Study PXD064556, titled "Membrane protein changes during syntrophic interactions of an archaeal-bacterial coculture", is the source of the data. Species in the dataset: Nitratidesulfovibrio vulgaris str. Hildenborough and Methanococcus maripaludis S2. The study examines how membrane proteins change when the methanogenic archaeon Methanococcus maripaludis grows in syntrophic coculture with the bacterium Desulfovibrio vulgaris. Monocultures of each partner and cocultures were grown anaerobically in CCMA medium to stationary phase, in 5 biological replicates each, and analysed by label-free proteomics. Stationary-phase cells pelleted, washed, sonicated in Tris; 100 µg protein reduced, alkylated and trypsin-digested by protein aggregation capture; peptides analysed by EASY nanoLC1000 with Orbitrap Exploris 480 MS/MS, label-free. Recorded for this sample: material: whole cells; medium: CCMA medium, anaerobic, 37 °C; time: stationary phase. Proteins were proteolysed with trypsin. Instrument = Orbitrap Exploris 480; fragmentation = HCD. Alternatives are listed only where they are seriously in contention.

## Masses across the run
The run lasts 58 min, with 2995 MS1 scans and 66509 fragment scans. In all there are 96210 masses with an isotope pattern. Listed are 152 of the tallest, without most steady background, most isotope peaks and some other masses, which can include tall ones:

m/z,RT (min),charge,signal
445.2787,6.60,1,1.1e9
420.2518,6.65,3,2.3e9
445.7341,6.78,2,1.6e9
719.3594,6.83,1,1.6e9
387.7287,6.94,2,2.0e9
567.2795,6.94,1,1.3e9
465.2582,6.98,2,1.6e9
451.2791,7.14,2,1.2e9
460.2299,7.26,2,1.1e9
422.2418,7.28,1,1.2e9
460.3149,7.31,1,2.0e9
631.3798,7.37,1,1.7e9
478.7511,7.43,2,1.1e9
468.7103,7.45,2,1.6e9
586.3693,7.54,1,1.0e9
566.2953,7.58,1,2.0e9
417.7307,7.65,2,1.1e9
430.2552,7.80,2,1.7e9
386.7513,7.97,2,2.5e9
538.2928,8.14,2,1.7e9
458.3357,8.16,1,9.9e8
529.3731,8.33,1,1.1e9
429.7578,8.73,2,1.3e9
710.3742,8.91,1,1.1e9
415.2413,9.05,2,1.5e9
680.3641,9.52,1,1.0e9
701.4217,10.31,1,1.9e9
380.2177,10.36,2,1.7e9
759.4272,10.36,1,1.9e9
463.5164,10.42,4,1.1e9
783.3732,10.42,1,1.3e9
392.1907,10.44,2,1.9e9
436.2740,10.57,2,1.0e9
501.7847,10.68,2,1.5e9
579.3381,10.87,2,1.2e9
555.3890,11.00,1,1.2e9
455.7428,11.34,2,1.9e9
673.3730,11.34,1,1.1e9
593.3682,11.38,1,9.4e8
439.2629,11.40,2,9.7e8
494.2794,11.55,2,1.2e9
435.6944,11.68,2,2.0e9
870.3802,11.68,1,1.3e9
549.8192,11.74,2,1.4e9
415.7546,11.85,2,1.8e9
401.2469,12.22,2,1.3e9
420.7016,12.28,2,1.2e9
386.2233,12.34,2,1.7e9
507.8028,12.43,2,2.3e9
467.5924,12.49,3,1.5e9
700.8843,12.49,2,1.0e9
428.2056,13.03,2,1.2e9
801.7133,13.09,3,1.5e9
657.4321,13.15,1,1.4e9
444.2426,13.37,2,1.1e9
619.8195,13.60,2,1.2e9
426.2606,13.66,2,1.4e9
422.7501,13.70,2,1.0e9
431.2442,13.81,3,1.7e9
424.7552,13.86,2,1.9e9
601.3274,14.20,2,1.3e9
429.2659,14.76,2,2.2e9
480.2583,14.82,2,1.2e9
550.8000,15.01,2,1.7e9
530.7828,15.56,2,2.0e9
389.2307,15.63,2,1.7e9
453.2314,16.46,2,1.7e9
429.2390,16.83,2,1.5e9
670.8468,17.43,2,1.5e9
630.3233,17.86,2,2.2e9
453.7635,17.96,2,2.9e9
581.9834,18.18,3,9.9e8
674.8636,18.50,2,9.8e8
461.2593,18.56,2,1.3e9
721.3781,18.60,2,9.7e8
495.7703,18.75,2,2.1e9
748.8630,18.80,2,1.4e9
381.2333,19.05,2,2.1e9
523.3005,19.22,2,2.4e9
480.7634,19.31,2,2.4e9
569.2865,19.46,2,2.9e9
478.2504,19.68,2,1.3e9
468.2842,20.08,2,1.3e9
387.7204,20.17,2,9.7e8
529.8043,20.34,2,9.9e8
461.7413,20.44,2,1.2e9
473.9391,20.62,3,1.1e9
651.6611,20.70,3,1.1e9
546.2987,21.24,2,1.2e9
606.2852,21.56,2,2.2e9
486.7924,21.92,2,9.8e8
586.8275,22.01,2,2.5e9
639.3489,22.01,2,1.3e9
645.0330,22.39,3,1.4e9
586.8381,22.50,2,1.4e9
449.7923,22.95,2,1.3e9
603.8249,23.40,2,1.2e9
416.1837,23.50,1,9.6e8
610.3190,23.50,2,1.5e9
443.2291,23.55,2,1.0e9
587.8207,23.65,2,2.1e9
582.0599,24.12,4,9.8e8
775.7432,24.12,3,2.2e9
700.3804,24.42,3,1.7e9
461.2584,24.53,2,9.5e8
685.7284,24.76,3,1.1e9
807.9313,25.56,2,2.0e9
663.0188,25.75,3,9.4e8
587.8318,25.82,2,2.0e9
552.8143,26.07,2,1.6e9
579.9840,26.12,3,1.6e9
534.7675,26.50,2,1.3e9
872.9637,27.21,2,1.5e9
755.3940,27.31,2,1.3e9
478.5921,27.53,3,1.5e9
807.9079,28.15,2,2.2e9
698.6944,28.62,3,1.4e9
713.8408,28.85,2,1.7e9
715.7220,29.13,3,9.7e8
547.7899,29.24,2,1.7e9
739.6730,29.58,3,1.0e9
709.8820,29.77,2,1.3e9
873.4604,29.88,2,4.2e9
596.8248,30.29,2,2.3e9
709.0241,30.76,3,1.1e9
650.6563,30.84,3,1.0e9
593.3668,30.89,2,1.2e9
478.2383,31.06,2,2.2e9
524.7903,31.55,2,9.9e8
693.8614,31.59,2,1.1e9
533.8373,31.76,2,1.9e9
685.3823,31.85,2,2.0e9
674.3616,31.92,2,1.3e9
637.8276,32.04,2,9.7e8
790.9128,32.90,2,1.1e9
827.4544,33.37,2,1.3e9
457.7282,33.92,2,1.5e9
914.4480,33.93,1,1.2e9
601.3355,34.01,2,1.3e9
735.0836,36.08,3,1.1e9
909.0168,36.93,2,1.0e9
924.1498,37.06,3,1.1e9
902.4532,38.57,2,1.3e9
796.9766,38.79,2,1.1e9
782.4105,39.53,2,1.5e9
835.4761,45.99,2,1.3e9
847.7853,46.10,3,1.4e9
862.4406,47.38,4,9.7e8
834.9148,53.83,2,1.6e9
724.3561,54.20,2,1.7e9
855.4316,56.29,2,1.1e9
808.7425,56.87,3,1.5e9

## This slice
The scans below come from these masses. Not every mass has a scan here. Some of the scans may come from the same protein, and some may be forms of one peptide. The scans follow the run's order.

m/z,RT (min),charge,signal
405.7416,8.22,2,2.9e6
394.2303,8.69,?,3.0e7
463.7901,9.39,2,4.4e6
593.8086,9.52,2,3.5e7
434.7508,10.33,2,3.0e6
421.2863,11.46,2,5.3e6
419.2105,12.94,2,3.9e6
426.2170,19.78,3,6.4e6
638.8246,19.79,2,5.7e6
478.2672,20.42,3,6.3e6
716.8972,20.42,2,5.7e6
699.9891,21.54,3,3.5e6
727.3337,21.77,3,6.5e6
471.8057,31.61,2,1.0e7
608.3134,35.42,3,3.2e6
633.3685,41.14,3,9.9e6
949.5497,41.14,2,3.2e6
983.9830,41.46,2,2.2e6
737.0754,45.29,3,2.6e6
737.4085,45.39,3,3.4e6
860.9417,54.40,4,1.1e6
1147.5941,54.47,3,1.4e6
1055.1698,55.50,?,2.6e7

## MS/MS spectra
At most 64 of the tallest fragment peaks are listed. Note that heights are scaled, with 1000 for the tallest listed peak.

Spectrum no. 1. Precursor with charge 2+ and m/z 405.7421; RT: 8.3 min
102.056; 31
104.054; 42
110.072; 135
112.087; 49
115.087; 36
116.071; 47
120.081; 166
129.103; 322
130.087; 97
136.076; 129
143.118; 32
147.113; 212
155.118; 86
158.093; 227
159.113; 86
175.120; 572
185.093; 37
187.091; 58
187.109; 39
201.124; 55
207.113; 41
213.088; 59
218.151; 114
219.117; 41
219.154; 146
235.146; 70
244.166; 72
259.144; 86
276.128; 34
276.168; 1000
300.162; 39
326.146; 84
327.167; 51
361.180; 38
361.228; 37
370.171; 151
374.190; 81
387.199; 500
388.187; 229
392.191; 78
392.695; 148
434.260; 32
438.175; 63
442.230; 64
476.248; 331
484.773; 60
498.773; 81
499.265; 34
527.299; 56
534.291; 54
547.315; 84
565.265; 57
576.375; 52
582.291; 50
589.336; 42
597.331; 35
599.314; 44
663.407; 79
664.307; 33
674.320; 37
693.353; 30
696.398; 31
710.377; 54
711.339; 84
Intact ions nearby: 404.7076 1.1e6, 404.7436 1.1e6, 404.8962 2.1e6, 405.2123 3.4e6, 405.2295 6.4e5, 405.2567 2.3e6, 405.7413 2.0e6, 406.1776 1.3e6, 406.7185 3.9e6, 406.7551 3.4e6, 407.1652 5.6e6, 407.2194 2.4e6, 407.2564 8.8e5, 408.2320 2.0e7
Ion assignments: y1 147.11 | y5 576.38 | y6 663.41 | y1-H2O 129.10 | y1-NH3 130.09 | a2 207.11 | immonium F 120.08
Best hit: FSSLTKK (confidence 0.50)
Source protein: DNA topoisomerase 1 (topA, Q6LYN4, Methanococcus maripaludis), if the peptide is right

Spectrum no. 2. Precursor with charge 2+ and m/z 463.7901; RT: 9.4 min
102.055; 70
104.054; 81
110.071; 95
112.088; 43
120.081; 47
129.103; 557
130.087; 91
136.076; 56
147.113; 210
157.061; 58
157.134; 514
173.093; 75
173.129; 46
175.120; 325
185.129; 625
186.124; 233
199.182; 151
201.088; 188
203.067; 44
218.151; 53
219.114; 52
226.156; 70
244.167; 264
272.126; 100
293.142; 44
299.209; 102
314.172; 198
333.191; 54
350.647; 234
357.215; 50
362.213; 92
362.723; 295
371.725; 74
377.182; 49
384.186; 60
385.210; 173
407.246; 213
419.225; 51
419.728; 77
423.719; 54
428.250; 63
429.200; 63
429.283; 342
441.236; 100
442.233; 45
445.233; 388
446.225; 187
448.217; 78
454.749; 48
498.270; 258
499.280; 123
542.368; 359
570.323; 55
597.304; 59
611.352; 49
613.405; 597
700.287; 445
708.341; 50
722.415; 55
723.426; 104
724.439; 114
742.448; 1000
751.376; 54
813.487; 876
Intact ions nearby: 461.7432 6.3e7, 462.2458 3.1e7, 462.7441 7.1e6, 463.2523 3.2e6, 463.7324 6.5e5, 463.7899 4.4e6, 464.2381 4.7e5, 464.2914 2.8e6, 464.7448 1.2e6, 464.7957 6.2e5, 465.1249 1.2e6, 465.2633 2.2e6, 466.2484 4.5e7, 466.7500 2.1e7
Ion assignments: y1 147.11 | y2 244.17 | y4 429.28 | y5 542.37 | y6 613.41 | y7 742.45 | y7(2+) 371.73 | y8 813.49 | y8(2+) 407.25 | b2 185.13 | b3 314.17 | b4 385.21 | y1-H2O 129.10 | y1-NH3 130.09 | y2-H2O 226.16 | y7-H2O 724.44 | y7-H2O(2+) 362.72 | a2 157.13 | a4 357.22 | int. AE-CO 173.09 | int. GK 186.12 | int. AE 201.09 | int. AEA 272.13 | int. LGK 299.21 | immonium E 102.06
Best hit: IAEALGKPK (confidence 0.99)
Source protein: DNA topoisomerase 1 (topA, Q6LYN4, Methanococcus maripaludis)

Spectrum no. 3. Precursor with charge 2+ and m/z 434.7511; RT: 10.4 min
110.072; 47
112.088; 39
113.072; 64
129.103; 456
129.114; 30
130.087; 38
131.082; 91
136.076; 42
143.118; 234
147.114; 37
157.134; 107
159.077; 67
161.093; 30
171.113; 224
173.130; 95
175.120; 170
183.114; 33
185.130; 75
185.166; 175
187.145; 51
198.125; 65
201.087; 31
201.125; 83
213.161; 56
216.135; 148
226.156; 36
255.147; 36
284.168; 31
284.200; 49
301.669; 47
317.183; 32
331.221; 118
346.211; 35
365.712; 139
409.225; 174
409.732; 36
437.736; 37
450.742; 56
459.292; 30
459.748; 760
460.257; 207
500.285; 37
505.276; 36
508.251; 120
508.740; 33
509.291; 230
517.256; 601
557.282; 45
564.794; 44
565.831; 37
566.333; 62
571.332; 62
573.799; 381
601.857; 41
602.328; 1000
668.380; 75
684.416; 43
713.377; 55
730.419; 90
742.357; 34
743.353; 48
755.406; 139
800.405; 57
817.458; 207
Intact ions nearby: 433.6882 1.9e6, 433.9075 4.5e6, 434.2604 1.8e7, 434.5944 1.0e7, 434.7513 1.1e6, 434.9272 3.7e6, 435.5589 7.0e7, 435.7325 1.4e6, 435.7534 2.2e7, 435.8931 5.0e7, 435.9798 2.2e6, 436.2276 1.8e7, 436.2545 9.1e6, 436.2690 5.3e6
Ion assignments: y1 147.11 | y2 284.17 | y6 668.38 | y7 755.41 | b2 201.13 | y1-H2O 129.10 | y1-NH3 130.09 | b2-H2O 183.11 | a2 173.13 | immonium H 110.07
Best hit: LSGDLVHK (confidence 0.90)
Source protein: Radical SAM domain protein (DVU_1432, Q72C52, Nitratidesulfovibrio vulgaris)
Probably co-isolated: VAIVTSKPQTTR [z=3] - b2 171.11 | y1 175.12 | b3 284.20 | y4 505.28 | y5 602.33 | y7 817.46

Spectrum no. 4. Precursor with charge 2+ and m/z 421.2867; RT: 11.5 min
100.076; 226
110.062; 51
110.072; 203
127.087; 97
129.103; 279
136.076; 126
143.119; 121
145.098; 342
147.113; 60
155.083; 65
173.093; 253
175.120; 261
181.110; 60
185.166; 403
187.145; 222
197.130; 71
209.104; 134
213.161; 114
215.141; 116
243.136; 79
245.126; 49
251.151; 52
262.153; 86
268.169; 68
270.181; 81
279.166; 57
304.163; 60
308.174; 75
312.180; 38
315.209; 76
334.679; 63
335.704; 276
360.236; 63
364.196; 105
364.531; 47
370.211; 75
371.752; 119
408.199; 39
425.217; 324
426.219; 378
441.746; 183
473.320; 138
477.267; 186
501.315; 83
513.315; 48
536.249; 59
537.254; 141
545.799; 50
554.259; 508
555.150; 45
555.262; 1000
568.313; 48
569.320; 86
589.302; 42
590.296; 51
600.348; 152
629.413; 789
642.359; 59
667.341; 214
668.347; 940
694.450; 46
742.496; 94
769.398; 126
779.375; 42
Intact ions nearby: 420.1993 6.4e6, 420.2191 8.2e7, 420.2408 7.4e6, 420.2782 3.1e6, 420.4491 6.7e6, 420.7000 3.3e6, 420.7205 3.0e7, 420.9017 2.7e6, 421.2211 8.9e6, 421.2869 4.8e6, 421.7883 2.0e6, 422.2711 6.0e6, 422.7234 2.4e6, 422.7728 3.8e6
Ion assignments: y1 147.11 | y3 360.24 | y4 473.32 | y6 629.41 | y6(2+) 315.21 | y7 742.50 | y7(2+) 371.75 | b2 213.16 | b3 270.18 | y1-H2O 129.10 | a2 185.17
Best hit: VIGVIGRK (confidence 0.99)
Source protein: ATP/GTP-binding site motif A (P-loop):Molybdopterin-guanine dinucleotide biosynthesis protein (mobB, Q6LXB1, Methanococcus maripaludis)

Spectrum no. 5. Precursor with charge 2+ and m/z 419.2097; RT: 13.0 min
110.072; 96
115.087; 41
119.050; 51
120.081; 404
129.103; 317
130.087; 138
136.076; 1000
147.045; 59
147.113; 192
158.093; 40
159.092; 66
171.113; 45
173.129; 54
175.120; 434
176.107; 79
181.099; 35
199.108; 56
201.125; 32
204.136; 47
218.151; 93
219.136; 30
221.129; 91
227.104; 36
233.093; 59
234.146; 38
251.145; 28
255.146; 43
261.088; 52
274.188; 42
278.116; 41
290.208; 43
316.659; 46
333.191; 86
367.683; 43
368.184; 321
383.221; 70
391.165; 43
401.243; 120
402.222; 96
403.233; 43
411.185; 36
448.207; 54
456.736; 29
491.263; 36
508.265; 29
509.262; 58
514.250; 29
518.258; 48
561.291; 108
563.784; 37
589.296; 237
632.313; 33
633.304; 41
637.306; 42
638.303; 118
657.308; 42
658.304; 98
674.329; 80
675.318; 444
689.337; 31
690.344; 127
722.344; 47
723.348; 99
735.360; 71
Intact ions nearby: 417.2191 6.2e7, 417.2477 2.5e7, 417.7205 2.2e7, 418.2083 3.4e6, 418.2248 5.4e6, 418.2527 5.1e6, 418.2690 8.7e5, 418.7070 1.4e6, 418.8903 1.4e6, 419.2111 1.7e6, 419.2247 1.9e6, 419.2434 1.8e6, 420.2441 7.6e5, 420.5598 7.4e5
Ion assignments: y1 175.12 | y2 274.19 | y3 403.23 | y4 518.26 | y5 589.30 | y6 690.34 | y1-NH3 158.09 | a2 221.13 | immonium F 120.08
Best hit: FTADEVR (confidence 0.99)
Source protein: Radical SAM domain protein (DVU_1432, Q72C52, Nitratidesulfovibrio vulgaris)

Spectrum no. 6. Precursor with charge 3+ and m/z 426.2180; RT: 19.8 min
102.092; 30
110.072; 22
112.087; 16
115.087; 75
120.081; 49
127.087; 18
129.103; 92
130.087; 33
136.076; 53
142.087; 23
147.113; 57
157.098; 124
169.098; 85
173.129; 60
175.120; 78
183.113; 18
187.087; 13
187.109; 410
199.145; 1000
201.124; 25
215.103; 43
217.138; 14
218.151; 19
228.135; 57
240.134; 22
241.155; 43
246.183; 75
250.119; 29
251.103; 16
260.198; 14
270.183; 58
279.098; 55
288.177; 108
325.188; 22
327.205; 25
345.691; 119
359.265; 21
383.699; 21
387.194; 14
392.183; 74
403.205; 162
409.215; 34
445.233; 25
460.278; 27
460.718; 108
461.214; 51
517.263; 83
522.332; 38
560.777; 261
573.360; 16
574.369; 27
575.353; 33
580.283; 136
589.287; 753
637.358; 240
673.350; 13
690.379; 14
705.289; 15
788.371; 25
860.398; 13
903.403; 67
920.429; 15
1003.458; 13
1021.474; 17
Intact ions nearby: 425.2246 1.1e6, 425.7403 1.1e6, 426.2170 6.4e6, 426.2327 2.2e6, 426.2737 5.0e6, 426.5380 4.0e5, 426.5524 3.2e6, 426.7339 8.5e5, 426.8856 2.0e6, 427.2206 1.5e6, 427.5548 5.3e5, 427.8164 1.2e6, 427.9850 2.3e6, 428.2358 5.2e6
Ion assignments: y1 175.12 | y4 575.35 | y4(2+) 288.18 | y5 690.38 | y5(2+) 345.69 | y6(2+) 403.21 | y7 920.43 | y7(2+) 460.72 | y8(2+) 517.26 | y9(2+) 560.78 | y10(2+) 589.29 | b2 157.10 | y3-NH3 445.23 | y5-NH3 673.35 | y6-NH3 788.37 | y7-NH3 903.40 | y10-H2O(2+) 580.28 | a2 129.10 | int. SI-CO 173.13 | int. SI-H2O 183.11 | int. SI 201.12 | immonium R-NH3 112.09
Best hit: VGSIDDDIMRR (confidence 0.99)
Source protein: Radical SAM domain protein (DVU_1432, Q72C52, Nitratidesulfovibrio vulgaris)

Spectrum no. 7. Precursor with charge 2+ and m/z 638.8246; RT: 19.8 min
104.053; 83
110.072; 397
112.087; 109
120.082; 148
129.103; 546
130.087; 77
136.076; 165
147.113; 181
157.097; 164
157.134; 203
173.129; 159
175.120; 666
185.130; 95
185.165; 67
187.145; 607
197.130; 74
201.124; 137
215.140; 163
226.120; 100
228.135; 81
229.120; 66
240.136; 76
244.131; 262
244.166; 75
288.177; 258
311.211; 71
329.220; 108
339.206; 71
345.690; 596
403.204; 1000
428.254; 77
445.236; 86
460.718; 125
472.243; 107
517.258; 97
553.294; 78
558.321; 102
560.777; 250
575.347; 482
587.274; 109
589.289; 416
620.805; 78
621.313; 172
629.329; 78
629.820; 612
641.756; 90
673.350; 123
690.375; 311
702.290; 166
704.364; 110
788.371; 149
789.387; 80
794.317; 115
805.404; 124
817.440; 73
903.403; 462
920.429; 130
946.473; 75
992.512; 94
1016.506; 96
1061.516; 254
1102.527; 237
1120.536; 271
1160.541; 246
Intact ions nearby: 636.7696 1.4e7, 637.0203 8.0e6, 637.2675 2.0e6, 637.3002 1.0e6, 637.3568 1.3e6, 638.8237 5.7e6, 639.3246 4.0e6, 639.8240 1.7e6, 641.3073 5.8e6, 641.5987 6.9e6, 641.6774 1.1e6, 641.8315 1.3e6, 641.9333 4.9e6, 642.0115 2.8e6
The same neutral mass as scan 6, in a different charge state and at about the same time. The peaks in common include scan 6's y5, y5(2+), y6(2+), y7, y7(2+), y8(2+), y9(2+) and y10(2+).
Ion assignments: y1 175.12 | y4 575.35 | y5 690.38 | y5(2+) 345.69 | y6 805.40 | y6(2+) 403.20 | y7 920.43 | y7(2+) 460.72 | y8(2+) 517.26 | y9 1120.54 | y9(2+) 560.78 | y10(2+) 589.29 | b2 157.10 | b3 244.13 | b5 472.24 | b6 587.27 | b7 702.29 | b10 1102.53 | y3-NH3 445.24 | y4-NH3 558.32 | y5-NH3 673.35 | y6-NH3 788.37 | y7-NH3 903.40 | y10-NH3 1160.54 | b3-H2O 226.12 | b4-H2O 339.21 | a2 129.10 | precursor-H2O(2+) 629.82 | int. SI-CO 173.13 | int. SI 201.12 | int. ID 229.12 | immonium M 104.05 | immonium R-NH3 112.09
Best hit: VGSIDDDIMRR (confidence 0.99)
Source protein: Radical SAM domain protein (DVU_1432, Q72C52, Nitratidesulfovibrio vulgaris)

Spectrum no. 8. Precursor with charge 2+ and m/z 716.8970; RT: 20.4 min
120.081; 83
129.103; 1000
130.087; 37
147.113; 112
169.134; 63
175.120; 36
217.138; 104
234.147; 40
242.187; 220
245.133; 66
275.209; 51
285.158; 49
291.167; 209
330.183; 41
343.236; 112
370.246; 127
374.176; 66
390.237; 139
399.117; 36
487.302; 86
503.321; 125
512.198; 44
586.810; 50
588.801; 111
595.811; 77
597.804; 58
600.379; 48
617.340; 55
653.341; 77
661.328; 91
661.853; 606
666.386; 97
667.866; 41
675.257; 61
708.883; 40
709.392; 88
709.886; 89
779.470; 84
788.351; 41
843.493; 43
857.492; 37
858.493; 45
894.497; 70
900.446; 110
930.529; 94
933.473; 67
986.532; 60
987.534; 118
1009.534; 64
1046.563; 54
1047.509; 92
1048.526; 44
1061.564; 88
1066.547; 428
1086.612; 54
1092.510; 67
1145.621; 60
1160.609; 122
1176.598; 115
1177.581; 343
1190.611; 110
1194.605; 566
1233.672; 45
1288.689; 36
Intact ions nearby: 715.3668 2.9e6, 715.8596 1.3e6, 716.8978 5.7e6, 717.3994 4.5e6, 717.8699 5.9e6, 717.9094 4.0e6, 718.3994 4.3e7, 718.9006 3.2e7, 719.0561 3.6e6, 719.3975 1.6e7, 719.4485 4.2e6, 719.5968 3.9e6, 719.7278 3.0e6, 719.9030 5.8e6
Ion assignments: y1 175.12 | y4 487.30 | y5 600.38 | y7 857.49 | y8 986.53 | b3-H2O 330.18 | immonium F 120.08
Best hit: VTFVEEQLPSKR (confidence 0.90)
Source protein: Radical SAM domain protein (DVU_1432, Q72C52, Nitratidesulfovibrio vulgaris)

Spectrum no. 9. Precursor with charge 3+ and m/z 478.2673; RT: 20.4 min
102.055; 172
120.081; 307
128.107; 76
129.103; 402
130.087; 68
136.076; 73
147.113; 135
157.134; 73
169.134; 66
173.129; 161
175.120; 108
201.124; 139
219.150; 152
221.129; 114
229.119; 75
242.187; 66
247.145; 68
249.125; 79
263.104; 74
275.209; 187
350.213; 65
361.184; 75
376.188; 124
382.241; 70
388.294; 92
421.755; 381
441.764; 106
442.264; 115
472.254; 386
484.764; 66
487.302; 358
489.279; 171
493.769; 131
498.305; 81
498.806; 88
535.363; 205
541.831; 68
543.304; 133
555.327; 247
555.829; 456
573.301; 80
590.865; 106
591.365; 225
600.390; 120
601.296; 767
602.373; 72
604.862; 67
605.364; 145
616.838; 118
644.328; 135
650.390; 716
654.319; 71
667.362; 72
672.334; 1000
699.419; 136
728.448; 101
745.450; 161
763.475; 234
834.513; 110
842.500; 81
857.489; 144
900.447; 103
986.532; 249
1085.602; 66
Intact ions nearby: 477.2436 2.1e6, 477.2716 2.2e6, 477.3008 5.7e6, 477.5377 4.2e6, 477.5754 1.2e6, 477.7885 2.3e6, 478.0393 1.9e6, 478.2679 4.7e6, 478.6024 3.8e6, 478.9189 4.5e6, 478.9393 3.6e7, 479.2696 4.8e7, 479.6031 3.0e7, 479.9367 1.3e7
Same neutral mass as scan 8, in a different charge state and at about the same time. Shared peaks include scan 8's y1, y4, y5, y7 and y8.
Ion assignments: y1 175.12 | y4 487.30 | y5 600.39 | y6 728.45 | y7 857.49 | y8 986.53 | y8(2+) 493.77 | y9 1085.60 | y9(2+) 543.30 | y10(2+) 616.84 | y11(2+) 667.36 | b2 201.12 | y8-H2O(2+) 484.76 | a2 173.13 | int. FVE 376.19 | immonium E 102.06 | immonium F 120.08
Best hit: VTFVEEQLPSKR (confidence 0.99)
Source protein: Radical SAM domain protein (DVU_1432, Q72C52, Nitratidesulfovibrio vulgaris)

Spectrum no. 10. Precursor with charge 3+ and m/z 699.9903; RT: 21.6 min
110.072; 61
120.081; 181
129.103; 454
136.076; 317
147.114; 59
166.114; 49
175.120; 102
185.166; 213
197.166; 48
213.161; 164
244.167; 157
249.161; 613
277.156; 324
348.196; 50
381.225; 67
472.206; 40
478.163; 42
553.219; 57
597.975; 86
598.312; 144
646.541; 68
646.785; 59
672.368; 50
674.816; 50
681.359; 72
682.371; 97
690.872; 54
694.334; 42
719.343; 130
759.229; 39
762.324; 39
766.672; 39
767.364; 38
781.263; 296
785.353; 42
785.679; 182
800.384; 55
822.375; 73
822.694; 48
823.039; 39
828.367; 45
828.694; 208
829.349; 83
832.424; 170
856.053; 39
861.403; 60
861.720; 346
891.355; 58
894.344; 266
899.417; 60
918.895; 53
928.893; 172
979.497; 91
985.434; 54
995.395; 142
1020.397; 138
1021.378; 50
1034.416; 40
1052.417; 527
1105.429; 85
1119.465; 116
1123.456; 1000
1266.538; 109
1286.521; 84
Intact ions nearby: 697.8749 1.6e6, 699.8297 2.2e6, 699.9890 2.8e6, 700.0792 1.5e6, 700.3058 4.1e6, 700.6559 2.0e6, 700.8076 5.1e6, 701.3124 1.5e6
Ion assignments: nothing assigned
Best hit: unidentified

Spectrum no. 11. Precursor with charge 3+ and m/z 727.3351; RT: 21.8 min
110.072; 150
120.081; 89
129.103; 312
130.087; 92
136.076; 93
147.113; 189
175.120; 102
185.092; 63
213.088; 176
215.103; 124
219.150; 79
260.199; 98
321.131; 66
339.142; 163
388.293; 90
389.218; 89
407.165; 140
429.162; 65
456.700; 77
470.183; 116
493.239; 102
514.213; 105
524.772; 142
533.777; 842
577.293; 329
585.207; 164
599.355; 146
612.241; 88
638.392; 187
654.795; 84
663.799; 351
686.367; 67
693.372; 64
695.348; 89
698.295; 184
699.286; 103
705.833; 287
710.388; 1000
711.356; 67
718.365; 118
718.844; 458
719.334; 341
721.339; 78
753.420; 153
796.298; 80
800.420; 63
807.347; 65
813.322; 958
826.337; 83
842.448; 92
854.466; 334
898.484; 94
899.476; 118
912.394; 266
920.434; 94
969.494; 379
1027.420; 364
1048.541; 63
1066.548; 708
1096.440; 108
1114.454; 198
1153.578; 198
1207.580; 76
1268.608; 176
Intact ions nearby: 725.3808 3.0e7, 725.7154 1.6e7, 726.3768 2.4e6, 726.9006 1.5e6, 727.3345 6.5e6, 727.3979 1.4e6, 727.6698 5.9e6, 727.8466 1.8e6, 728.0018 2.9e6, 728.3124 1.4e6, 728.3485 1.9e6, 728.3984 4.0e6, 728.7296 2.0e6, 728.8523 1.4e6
Ion assignments: y1 147.11 | y2 260.20 | y3 388.29 | y5 638.39 | y6 753.42 | y7 854.47 | y8 969.49 | y9 1066.55 | y9(2+) 533.78 | y10 1153.58 | y10(2+) 577.29 | y11 1268.61 | b3 339.14 | b4 470.18 | b5 585.21 | b6 698.30 | b7 813.32 | b7(2+) 407.17 | b8 912.39 | b8(2+) 456.70 | b9 1027.42 | b9(2+) 514.21 | b10 1114.45 | y1-H2O 129.10 | y1-NH3 130.09 | y9-H2O 1048.54 | y9-H2O(2+) 524.77 | b3-H2O 321.13 | b7-NH3 796.30 | b10-H2O 1096.44 | int. SP 185.09 | int. PD 213.09 | int. DV 215.10 | int. PDTD 429.16 | immonium H 110.07 | immonium Y 136.08
Best hit: NSHMDLDVDSPDTDSYKLK (confidence 0.99)
Source protein: ATP/GTP-binding site motif A (P-loop):Molybdopterin-guanine dinucleotide biosynthesis protein (mobB, Q6LXB1, Methanococcus maripaludis)

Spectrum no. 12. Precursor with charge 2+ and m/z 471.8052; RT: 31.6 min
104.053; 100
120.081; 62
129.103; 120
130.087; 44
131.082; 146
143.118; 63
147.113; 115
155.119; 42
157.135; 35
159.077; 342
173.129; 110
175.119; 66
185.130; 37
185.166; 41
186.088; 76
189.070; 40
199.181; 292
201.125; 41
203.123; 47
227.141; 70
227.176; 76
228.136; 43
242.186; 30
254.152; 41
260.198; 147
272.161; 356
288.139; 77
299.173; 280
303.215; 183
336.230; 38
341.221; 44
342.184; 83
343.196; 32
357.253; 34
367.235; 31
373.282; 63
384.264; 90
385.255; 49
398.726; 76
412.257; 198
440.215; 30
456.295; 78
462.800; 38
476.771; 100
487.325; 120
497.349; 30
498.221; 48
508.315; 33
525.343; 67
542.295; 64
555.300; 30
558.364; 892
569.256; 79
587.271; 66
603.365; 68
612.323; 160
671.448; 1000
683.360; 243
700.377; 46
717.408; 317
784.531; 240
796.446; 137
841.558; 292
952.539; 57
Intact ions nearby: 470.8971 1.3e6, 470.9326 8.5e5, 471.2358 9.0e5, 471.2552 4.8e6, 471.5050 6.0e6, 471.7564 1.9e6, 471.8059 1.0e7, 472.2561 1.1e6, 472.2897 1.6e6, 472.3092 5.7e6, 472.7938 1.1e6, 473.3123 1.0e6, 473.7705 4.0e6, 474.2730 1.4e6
Ion assignments: y1 147.11 | y2 260.20 | y3 373.28 | y4 487.33 | y5 558.36 | y6 671.45 | y6(2+) 336.23 | y7 784.53 | y8 841.56 | b2 159.08 | b3 272.16 | y1-H2O 129.10 | y1-NH3 130.09 | y2-H2O 242.19 | b3-H2O 254.15 | b4-H2O 367.24 | a2 131.08 | precursor-H2O(2+) 462.80 | int. IA-CO 157.14 | int. IA 185.13 | int. AN 186.09 | int. LI-CO 199.18 | int. LI 227.18 | int. NI 228.14 | int. IAN 299.17 | int. NIL 341.22 | int. LIAN 412.26
Best hit: TGLIANILK (confidence 0.99)
Source protein: ATP/GTP-binding site motif A (P-loop):Molybdopterin-guanine dinucleotide biosynthesis protein (mobB, Q6LXB1, Methanococcus maripaludis)
Probably co-isolated: TVEDAAIVMGVIAGHDKR [z=4] - y1 175.12 | b2 201.13 | y2 303.22 | y4 555.30 | b6 587.27 | y5 612.32 | y6 683.36 | y7 796.45 | y9 952.54

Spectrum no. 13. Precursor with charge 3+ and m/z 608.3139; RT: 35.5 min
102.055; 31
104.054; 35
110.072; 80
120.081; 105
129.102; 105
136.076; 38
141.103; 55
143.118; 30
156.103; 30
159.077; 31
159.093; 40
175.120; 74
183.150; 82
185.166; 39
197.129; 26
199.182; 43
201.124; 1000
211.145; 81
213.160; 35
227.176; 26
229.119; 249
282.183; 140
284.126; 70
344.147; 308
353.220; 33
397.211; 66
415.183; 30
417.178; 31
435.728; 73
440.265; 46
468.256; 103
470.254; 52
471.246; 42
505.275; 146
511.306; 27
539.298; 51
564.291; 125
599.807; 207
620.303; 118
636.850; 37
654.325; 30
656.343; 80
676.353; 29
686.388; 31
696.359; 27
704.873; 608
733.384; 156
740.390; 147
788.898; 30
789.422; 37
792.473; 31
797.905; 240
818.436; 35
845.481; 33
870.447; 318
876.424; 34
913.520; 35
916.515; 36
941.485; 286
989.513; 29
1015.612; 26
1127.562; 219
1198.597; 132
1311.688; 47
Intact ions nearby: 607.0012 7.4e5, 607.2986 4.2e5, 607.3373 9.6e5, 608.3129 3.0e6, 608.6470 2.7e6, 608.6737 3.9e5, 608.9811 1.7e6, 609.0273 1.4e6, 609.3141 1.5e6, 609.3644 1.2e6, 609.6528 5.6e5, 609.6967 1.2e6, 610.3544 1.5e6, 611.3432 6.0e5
Ion assignments: y1 175.12 | y5 505.28 | y6 620.30 | y7 733.38 | y8 870.45 | y8(2+) 435.73 | y9 941.49 | y9(2+) 471.25 | y10 1127.56 | y10(2+) 564.29 | y11 1198.60 | y11(2+) 599.81 | y12 1311.69 | y12(2+) 656.34 | y13(2+) 704.87 | y14(2+) 740.39 | y15(2+) 797.91 | b2 229.12 | b3 344.15 | b4 415.18 | b7 696.36 | y15-H2O(2+) 788.90 | a2 201.12 | int. PL-CO 183.15 | int. PL 211.15 | int. APL 282.18 | int. DAP 284.13 | int. APLA 353.22 | int. IDAP 397.21 | int. PLAWA 539.30 | immonium H 110.07 | immonium W 159.09
Best hit: DIDAPLAWAHLDSGVSR (confidence 0.99)
Source protein: Radical SAM domain protein (DVU_1432, Q72C52, Nitratidesulfovibrio vulgaris)

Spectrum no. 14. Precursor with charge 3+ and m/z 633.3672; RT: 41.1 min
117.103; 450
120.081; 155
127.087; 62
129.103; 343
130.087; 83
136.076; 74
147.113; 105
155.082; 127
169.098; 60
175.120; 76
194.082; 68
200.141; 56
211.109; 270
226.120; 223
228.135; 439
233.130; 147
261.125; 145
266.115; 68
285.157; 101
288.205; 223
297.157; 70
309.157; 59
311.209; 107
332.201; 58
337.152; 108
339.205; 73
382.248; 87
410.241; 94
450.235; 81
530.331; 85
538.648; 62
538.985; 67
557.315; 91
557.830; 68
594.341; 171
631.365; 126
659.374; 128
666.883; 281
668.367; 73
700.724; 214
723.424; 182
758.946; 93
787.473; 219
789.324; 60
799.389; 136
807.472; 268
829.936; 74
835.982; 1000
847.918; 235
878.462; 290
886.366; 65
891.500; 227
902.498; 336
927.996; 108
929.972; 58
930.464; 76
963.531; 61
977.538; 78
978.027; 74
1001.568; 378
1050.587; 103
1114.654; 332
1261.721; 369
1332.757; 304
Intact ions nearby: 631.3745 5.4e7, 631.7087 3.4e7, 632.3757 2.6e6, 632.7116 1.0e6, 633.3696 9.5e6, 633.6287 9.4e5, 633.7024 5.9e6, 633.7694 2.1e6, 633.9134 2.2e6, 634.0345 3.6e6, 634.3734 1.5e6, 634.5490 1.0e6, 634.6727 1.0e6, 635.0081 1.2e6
Ion assignments: y1 175.12 | y2 288.21 | y4 530.33 | y5 659.37 | y6 787.47 | y7 902.50 | y8 1001.57 | y9 1114.65 | y9(2+) 557.83 | y10 1261.72 | y10(2+) 631.37 | y11 1332.76 | y11(2+) 666.88 | y12(2+) 723.42 | y13(2+) 758.95 | y14(2+) 807.47 | y14(3+) 538.65 | y15(2+) 835.98 | b2 228.14 | b3 285.16 | y16-NH3(2+) 891.50 | b2-NH3 211.11 | a2 200.14 | int. GP-CO 127.09 | int. GP 155.08 | int. PA 169.10 | int. GPA 226.12 | int. LAF 332.20 | int. GPAL 339.21 | immonium F 120.08 | y14(3+)+i 538.99
Best hit: VQGPALAFLVDKELEIR (confidence 0.99)
Source protein: DNA topoisomerase 1 (topA, Q6LYN4, Methanococcus maripaludis)

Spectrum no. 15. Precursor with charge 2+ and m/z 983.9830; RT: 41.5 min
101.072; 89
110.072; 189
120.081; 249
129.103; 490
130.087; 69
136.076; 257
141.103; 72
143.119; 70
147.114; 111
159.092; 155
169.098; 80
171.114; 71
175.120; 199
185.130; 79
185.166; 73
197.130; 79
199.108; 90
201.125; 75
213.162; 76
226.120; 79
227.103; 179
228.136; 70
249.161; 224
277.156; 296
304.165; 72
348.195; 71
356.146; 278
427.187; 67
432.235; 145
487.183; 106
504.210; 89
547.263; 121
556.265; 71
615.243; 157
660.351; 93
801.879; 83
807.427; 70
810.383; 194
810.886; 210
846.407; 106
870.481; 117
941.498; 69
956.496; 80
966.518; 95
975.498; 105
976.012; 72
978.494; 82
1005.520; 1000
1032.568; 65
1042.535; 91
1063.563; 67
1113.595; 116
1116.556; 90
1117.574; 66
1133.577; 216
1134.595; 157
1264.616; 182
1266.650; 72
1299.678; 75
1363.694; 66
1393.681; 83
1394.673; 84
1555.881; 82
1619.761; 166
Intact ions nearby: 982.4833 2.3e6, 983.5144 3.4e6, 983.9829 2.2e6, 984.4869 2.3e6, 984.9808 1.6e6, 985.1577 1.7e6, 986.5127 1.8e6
Ion assignments: y1 175.12 | y3 432.24 | y4 547.26 | y5 660.35 | y6 807.43 | y8 1005.52 | y9 1133.58 | y10 1264.62 | y11 1393.68 | y13 1619.76 | y13(2+) 810.38 | b2 277.16 | b3 348.20 | y9-NH3 1116.56 | y13-NH3(2+) 801.88 | a2 249.16 | int. AP-CO 141.10 | int. AP 169.10 | int. PT-CO 171.11 | int. LA 185.13 | int. PT 199.11 | int. QP 226.12 | int. PE 227.10 | int. PEE 356.15 | int. APEE 427.19 | int. PEEMQ 615.24 | immonium Q 101.07 | immonium F 120.08 | immonium Y 136.08 | immonium W 159.09 | y13(2+)+i 810.89 | y11+i 1394.67
Best hit: YLAPEEMQPTFIDAWR (confidence 0.99)
Source protein: Radical SAM domain protein (DVU_1432, Q72C52, Nitratidesulfovibrio vulgaris)

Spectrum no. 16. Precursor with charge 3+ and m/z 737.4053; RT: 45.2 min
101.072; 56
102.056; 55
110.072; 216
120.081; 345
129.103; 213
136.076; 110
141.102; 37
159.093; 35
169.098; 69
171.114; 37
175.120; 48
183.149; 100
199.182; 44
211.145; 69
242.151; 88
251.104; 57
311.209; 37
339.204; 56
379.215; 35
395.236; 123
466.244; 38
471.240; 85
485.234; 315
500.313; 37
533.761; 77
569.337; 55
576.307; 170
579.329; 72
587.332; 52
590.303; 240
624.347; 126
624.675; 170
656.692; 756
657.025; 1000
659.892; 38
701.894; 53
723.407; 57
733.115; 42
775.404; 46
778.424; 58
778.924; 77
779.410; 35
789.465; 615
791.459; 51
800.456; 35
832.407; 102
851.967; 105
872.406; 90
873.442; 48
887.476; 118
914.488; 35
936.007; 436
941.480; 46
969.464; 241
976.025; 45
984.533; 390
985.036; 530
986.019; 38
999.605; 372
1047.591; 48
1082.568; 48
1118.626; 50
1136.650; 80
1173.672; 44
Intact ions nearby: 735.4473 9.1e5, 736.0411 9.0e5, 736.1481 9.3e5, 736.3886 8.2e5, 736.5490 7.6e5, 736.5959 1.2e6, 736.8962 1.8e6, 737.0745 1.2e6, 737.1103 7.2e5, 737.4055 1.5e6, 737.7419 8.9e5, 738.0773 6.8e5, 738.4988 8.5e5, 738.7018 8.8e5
Ion assignments: y1 175.12 | y4 466.24 | y5 579.33 | y7 789.47 | y7(2+) 395.24 | y9 999.61 | y14(2+) 778.42 | y15(2+) 851.97 | y16(2+) 887.48 | y17(2+) 936.01 | y18(2+) 984.53 | y18(3+) 656.69 | b3 242.15 | b4 339.20 | y18-NH3(2+) 976.03 | a2 101.07 | a4 311.21 | immonium H 110.07 | immonium F 120.08 | y18(3+)+i 657.03 | y14(2+)+i 778.92 | y18(2+)+i 985.04
Best hit: AGLPPAFSQGFHPLPLLSFGR as its M+1 isotope (confidence 0.99)
Source protein: Radical SAM domain protein (DVU_1432, Q72C52, Nitratidesulfovibrio vulgaris)

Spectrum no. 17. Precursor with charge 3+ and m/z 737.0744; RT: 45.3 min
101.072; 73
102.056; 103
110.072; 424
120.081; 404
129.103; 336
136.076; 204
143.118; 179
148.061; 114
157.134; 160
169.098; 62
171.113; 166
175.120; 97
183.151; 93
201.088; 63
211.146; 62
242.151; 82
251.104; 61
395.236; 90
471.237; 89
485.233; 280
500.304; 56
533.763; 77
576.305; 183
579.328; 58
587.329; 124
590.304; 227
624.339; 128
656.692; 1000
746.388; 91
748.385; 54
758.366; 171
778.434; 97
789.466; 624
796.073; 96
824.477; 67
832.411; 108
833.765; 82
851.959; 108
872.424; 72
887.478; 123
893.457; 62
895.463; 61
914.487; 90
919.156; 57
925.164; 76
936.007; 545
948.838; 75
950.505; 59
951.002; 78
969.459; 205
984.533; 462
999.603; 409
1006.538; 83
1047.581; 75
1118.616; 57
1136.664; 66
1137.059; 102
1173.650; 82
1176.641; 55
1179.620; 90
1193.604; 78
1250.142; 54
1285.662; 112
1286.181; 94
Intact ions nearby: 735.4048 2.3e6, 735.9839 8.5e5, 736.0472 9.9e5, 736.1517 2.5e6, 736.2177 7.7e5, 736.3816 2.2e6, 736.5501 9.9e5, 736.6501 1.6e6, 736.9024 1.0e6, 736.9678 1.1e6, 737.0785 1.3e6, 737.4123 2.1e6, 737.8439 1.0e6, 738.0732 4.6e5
Ion assignments: y1 175.12 | y5 579.33 | y7 789.47 | y7(2+) 395.24 | y9 999.60 | y9(2+) 500.30 | y10 1136.66 | y14(2+) 778.43 | y15(2+) 851.96 | y16(2+) 887.48 | y17(2+) 936.01 | y18(2+) 984.53 | y18(3+) 656.69 | b3 242.15 | a2 101.07 | immonium H 110.07 | immonium F 120.08
Best hit: AGLPPAFSQGFHPLPLLSFGR (confidence 0.99)
Source protein: Radical SAM domain protein (DVU_1432, Q72C52, Nitratidesulfovibrio vulgaris)
Probably co-isolated: VAEATLTDIKAALDSGAHGIIFPMIETR [z=4] - b2 171.11 | y6 746.39 | y7 893.46 | b9 914.49 | y8 1006.54

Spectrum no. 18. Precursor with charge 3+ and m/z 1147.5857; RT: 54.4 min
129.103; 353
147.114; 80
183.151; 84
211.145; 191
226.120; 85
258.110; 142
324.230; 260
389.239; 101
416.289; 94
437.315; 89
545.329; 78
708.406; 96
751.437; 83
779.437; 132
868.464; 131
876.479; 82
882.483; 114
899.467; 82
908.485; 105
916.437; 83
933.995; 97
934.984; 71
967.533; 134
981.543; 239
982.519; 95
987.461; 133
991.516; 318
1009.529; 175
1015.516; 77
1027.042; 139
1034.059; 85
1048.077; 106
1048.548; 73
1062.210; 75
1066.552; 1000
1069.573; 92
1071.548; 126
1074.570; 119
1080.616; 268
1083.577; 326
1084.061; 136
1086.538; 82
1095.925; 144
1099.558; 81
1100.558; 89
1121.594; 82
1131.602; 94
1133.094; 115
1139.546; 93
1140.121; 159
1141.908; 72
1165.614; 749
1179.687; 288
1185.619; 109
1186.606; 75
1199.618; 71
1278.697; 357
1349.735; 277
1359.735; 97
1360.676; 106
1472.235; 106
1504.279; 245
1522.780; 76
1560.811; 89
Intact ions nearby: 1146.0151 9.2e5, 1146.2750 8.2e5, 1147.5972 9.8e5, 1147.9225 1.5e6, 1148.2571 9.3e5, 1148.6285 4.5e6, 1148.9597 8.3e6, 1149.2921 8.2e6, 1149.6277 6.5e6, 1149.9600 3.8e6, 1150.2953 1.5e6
Ion assignments: y1 147.11 | y3 389.24 | y10 1131.60 | y12 1359.74 | y13 1522.78 | y15(2+) 899.47 | b3 258.11 | y1-H2O 129.10 | precursor-NH3(3+) 1141.91
Best hit: GAELKDNQTIMVIDDFKYDIDEVTAQVLEK (confidence 0.60)
Source protein: ATP/GTP-binding site motif A (P-loop):Molybdopterin-guanine dinucleotide biosynthesis protein (mobB, Q6LXB1, Methanococcus maripaludis), if the peptide is right

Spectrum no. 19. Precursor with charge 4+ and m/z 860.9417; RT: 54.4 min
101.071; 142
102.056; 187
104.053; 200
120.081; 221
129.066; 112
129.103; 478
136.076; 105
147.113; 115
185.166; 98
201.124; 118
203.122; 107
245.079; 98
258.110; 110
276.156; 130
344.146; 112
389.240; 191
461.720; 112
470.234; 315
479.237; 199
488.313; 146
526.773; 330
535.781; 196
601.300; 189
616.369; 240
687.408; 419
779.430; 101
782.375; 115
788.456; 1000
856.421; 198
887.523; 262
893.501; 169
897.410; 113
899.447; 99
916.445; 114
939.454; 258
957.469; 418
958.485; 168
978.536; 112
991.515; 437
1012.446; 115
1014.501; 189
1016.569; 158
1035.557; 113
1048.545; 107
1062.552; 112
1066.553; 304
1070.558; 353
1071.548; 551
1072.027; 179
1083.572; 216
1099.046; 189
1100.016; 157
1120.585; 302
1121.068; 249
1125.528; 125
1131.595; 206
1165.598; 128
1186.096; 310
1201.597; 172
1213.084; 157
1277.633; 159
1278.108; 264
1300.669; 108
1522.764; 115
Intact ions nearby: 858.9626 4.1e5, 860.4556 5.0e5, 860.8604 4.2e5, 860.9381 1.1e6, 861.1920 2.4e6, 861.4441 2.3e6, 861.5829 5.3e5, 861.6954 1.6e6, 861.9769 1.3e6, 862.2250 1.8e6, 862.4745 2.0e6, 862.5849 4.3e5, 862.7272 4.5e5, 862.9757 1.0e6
Ion assignments: y1 147.11 | y2 276.16 | y3 389.24 | y4 488.31 | y5 616.37 | y6 687.41 | y7 788.46 | y8 887.52 | y9 1016.57 | y10 1131.60 | y13 1522.76 | y17(2+) 1014.50 | y19(2+) 1120.59 | y20(2+) 1186.10 | b2 129.07 | b3 258.11 | b8 856.42 | b9 957.47 | b9(2+) 479.24 | b10 1070.56 | b10(2+) 535.78 | b11 1201.60 | b11(2+) 601.30 | b12 1300.67 | b19(2+) 1099.05 | b21(2+) 1213.08 | y1-H2O 129.10 | b9-H2O 939.45 | b9-H2O(2+) 470.23 | b10-H2O(2+) 526.77 | a2 101.07 | int. VT 201.12 | int. DE 245.08 | int. IDD 344.15 | immonium E 102.06 | immonium M 104.05 | immonium F 120.08 | immonium Y 136.08
Best hit: GAELKDNQTIMVIDDFKYDIDEVTAQVLEK (confidence 0.99)
Source protein: ATP/GTP-binding site motif A (P-loop):Molybdopterin-guanine dinucleotide biosynthesis protein (mobB, Q6LXB1, Methanococcus maripaludis)

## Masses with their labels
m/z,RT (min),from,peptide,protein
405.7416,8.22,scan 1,FSSLTKK (uncertain),"topA, if the peptide is right"
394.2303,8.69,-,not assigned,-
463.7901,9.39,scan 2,IAEALGKPK,topA
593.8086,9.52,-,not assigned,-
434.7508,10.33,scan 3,LSGDLVHK,Radical SAM domain protein (Q72C52)
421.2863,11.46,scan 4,VIGVIGRK,mobB
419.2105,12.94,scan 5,FTADEVR,Radical SAM domain protein (Q72C52)
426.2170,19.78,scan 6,VGSIDDDIMRR,Radical SAM domain protein (Q72C52)
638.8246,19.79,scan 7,VGSIDDDIMRR,Radical SAM domain protein (Q72C52)
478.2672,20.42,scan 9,VTFVEEQLPSKR,Radical SAM domain protein (Q72C52)
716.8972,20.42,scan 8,VTFVEEQLPSKR,Radical SAM domain protein (Q72C52)
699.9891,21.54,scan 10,not assigned,-
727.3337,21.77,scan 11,NSHMDLDVDSPDTDSYKLK,mobB
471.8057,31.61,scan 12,TGLIANILK,mobB
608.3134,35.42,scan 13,DIDAPLAWAHLDSGVSR,Radical SAM domain protein (Q72C52)
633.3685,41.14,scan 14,VQGPALAFLVDKELEIR,topA
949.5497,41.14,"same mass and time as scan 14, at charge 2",VQGPALAFLVDKELEIR,topA
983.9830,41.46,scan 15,YLAPEEMQPTFIDAWR,Radical SAM domain protein (Q72C52)
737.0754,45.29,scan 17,AGLPPAFSQGFHPLPLLSFGR,Radical SAM domain protein (Q72C52)
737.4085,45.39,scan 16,AGLPPAFSQGFHPLPLLSFGR as its M+1 isotope,Radical SAM domain protein (Q72C52)
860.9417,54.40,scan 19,GAELKDNQTIMVIDDFKYDIDEVTAQVLEK,mobB
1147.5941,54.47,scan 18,GAELKDNQTIMVIDDFKYDIDEVTAQVLEK (uncertain),"mobB, if the peptide is right"
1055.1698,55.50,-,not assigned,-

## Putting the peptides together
- Scans 2 and 14: 2 peptides of DNA topoisomerase 1 (topA, Q6LYN4, Methanococcus maripaludis). These scans cover residues 16-24 and 196-212 of its 823 residues. Scan 1 may belong here too.
- Scans 3, 5, 6, 7, 8, 9, 13, 15, 16 and 17: 7 peptides of Radical SAM domain protein (DVU_1432, Q72C52, Nitratidesulfovibrio vulgaris). These scans cover residues 338-348, 546-562, 646-653, 686-706, 727-733, 746-757 and 770-785 of its 864 residues.
- Scans 4, 11, 12 and 19: 4 peptides of ATP/GTP-binding site motif A (P-loop):Molybdopterin-guanine dinucleotide biosynthesis protein (mobB, Q6LXB1, Methanococcus maripaludis). These scans cover residues 4-11, 16-24, 36-54 and 114-143 of its 229 residues. Scan 18 may belong here too.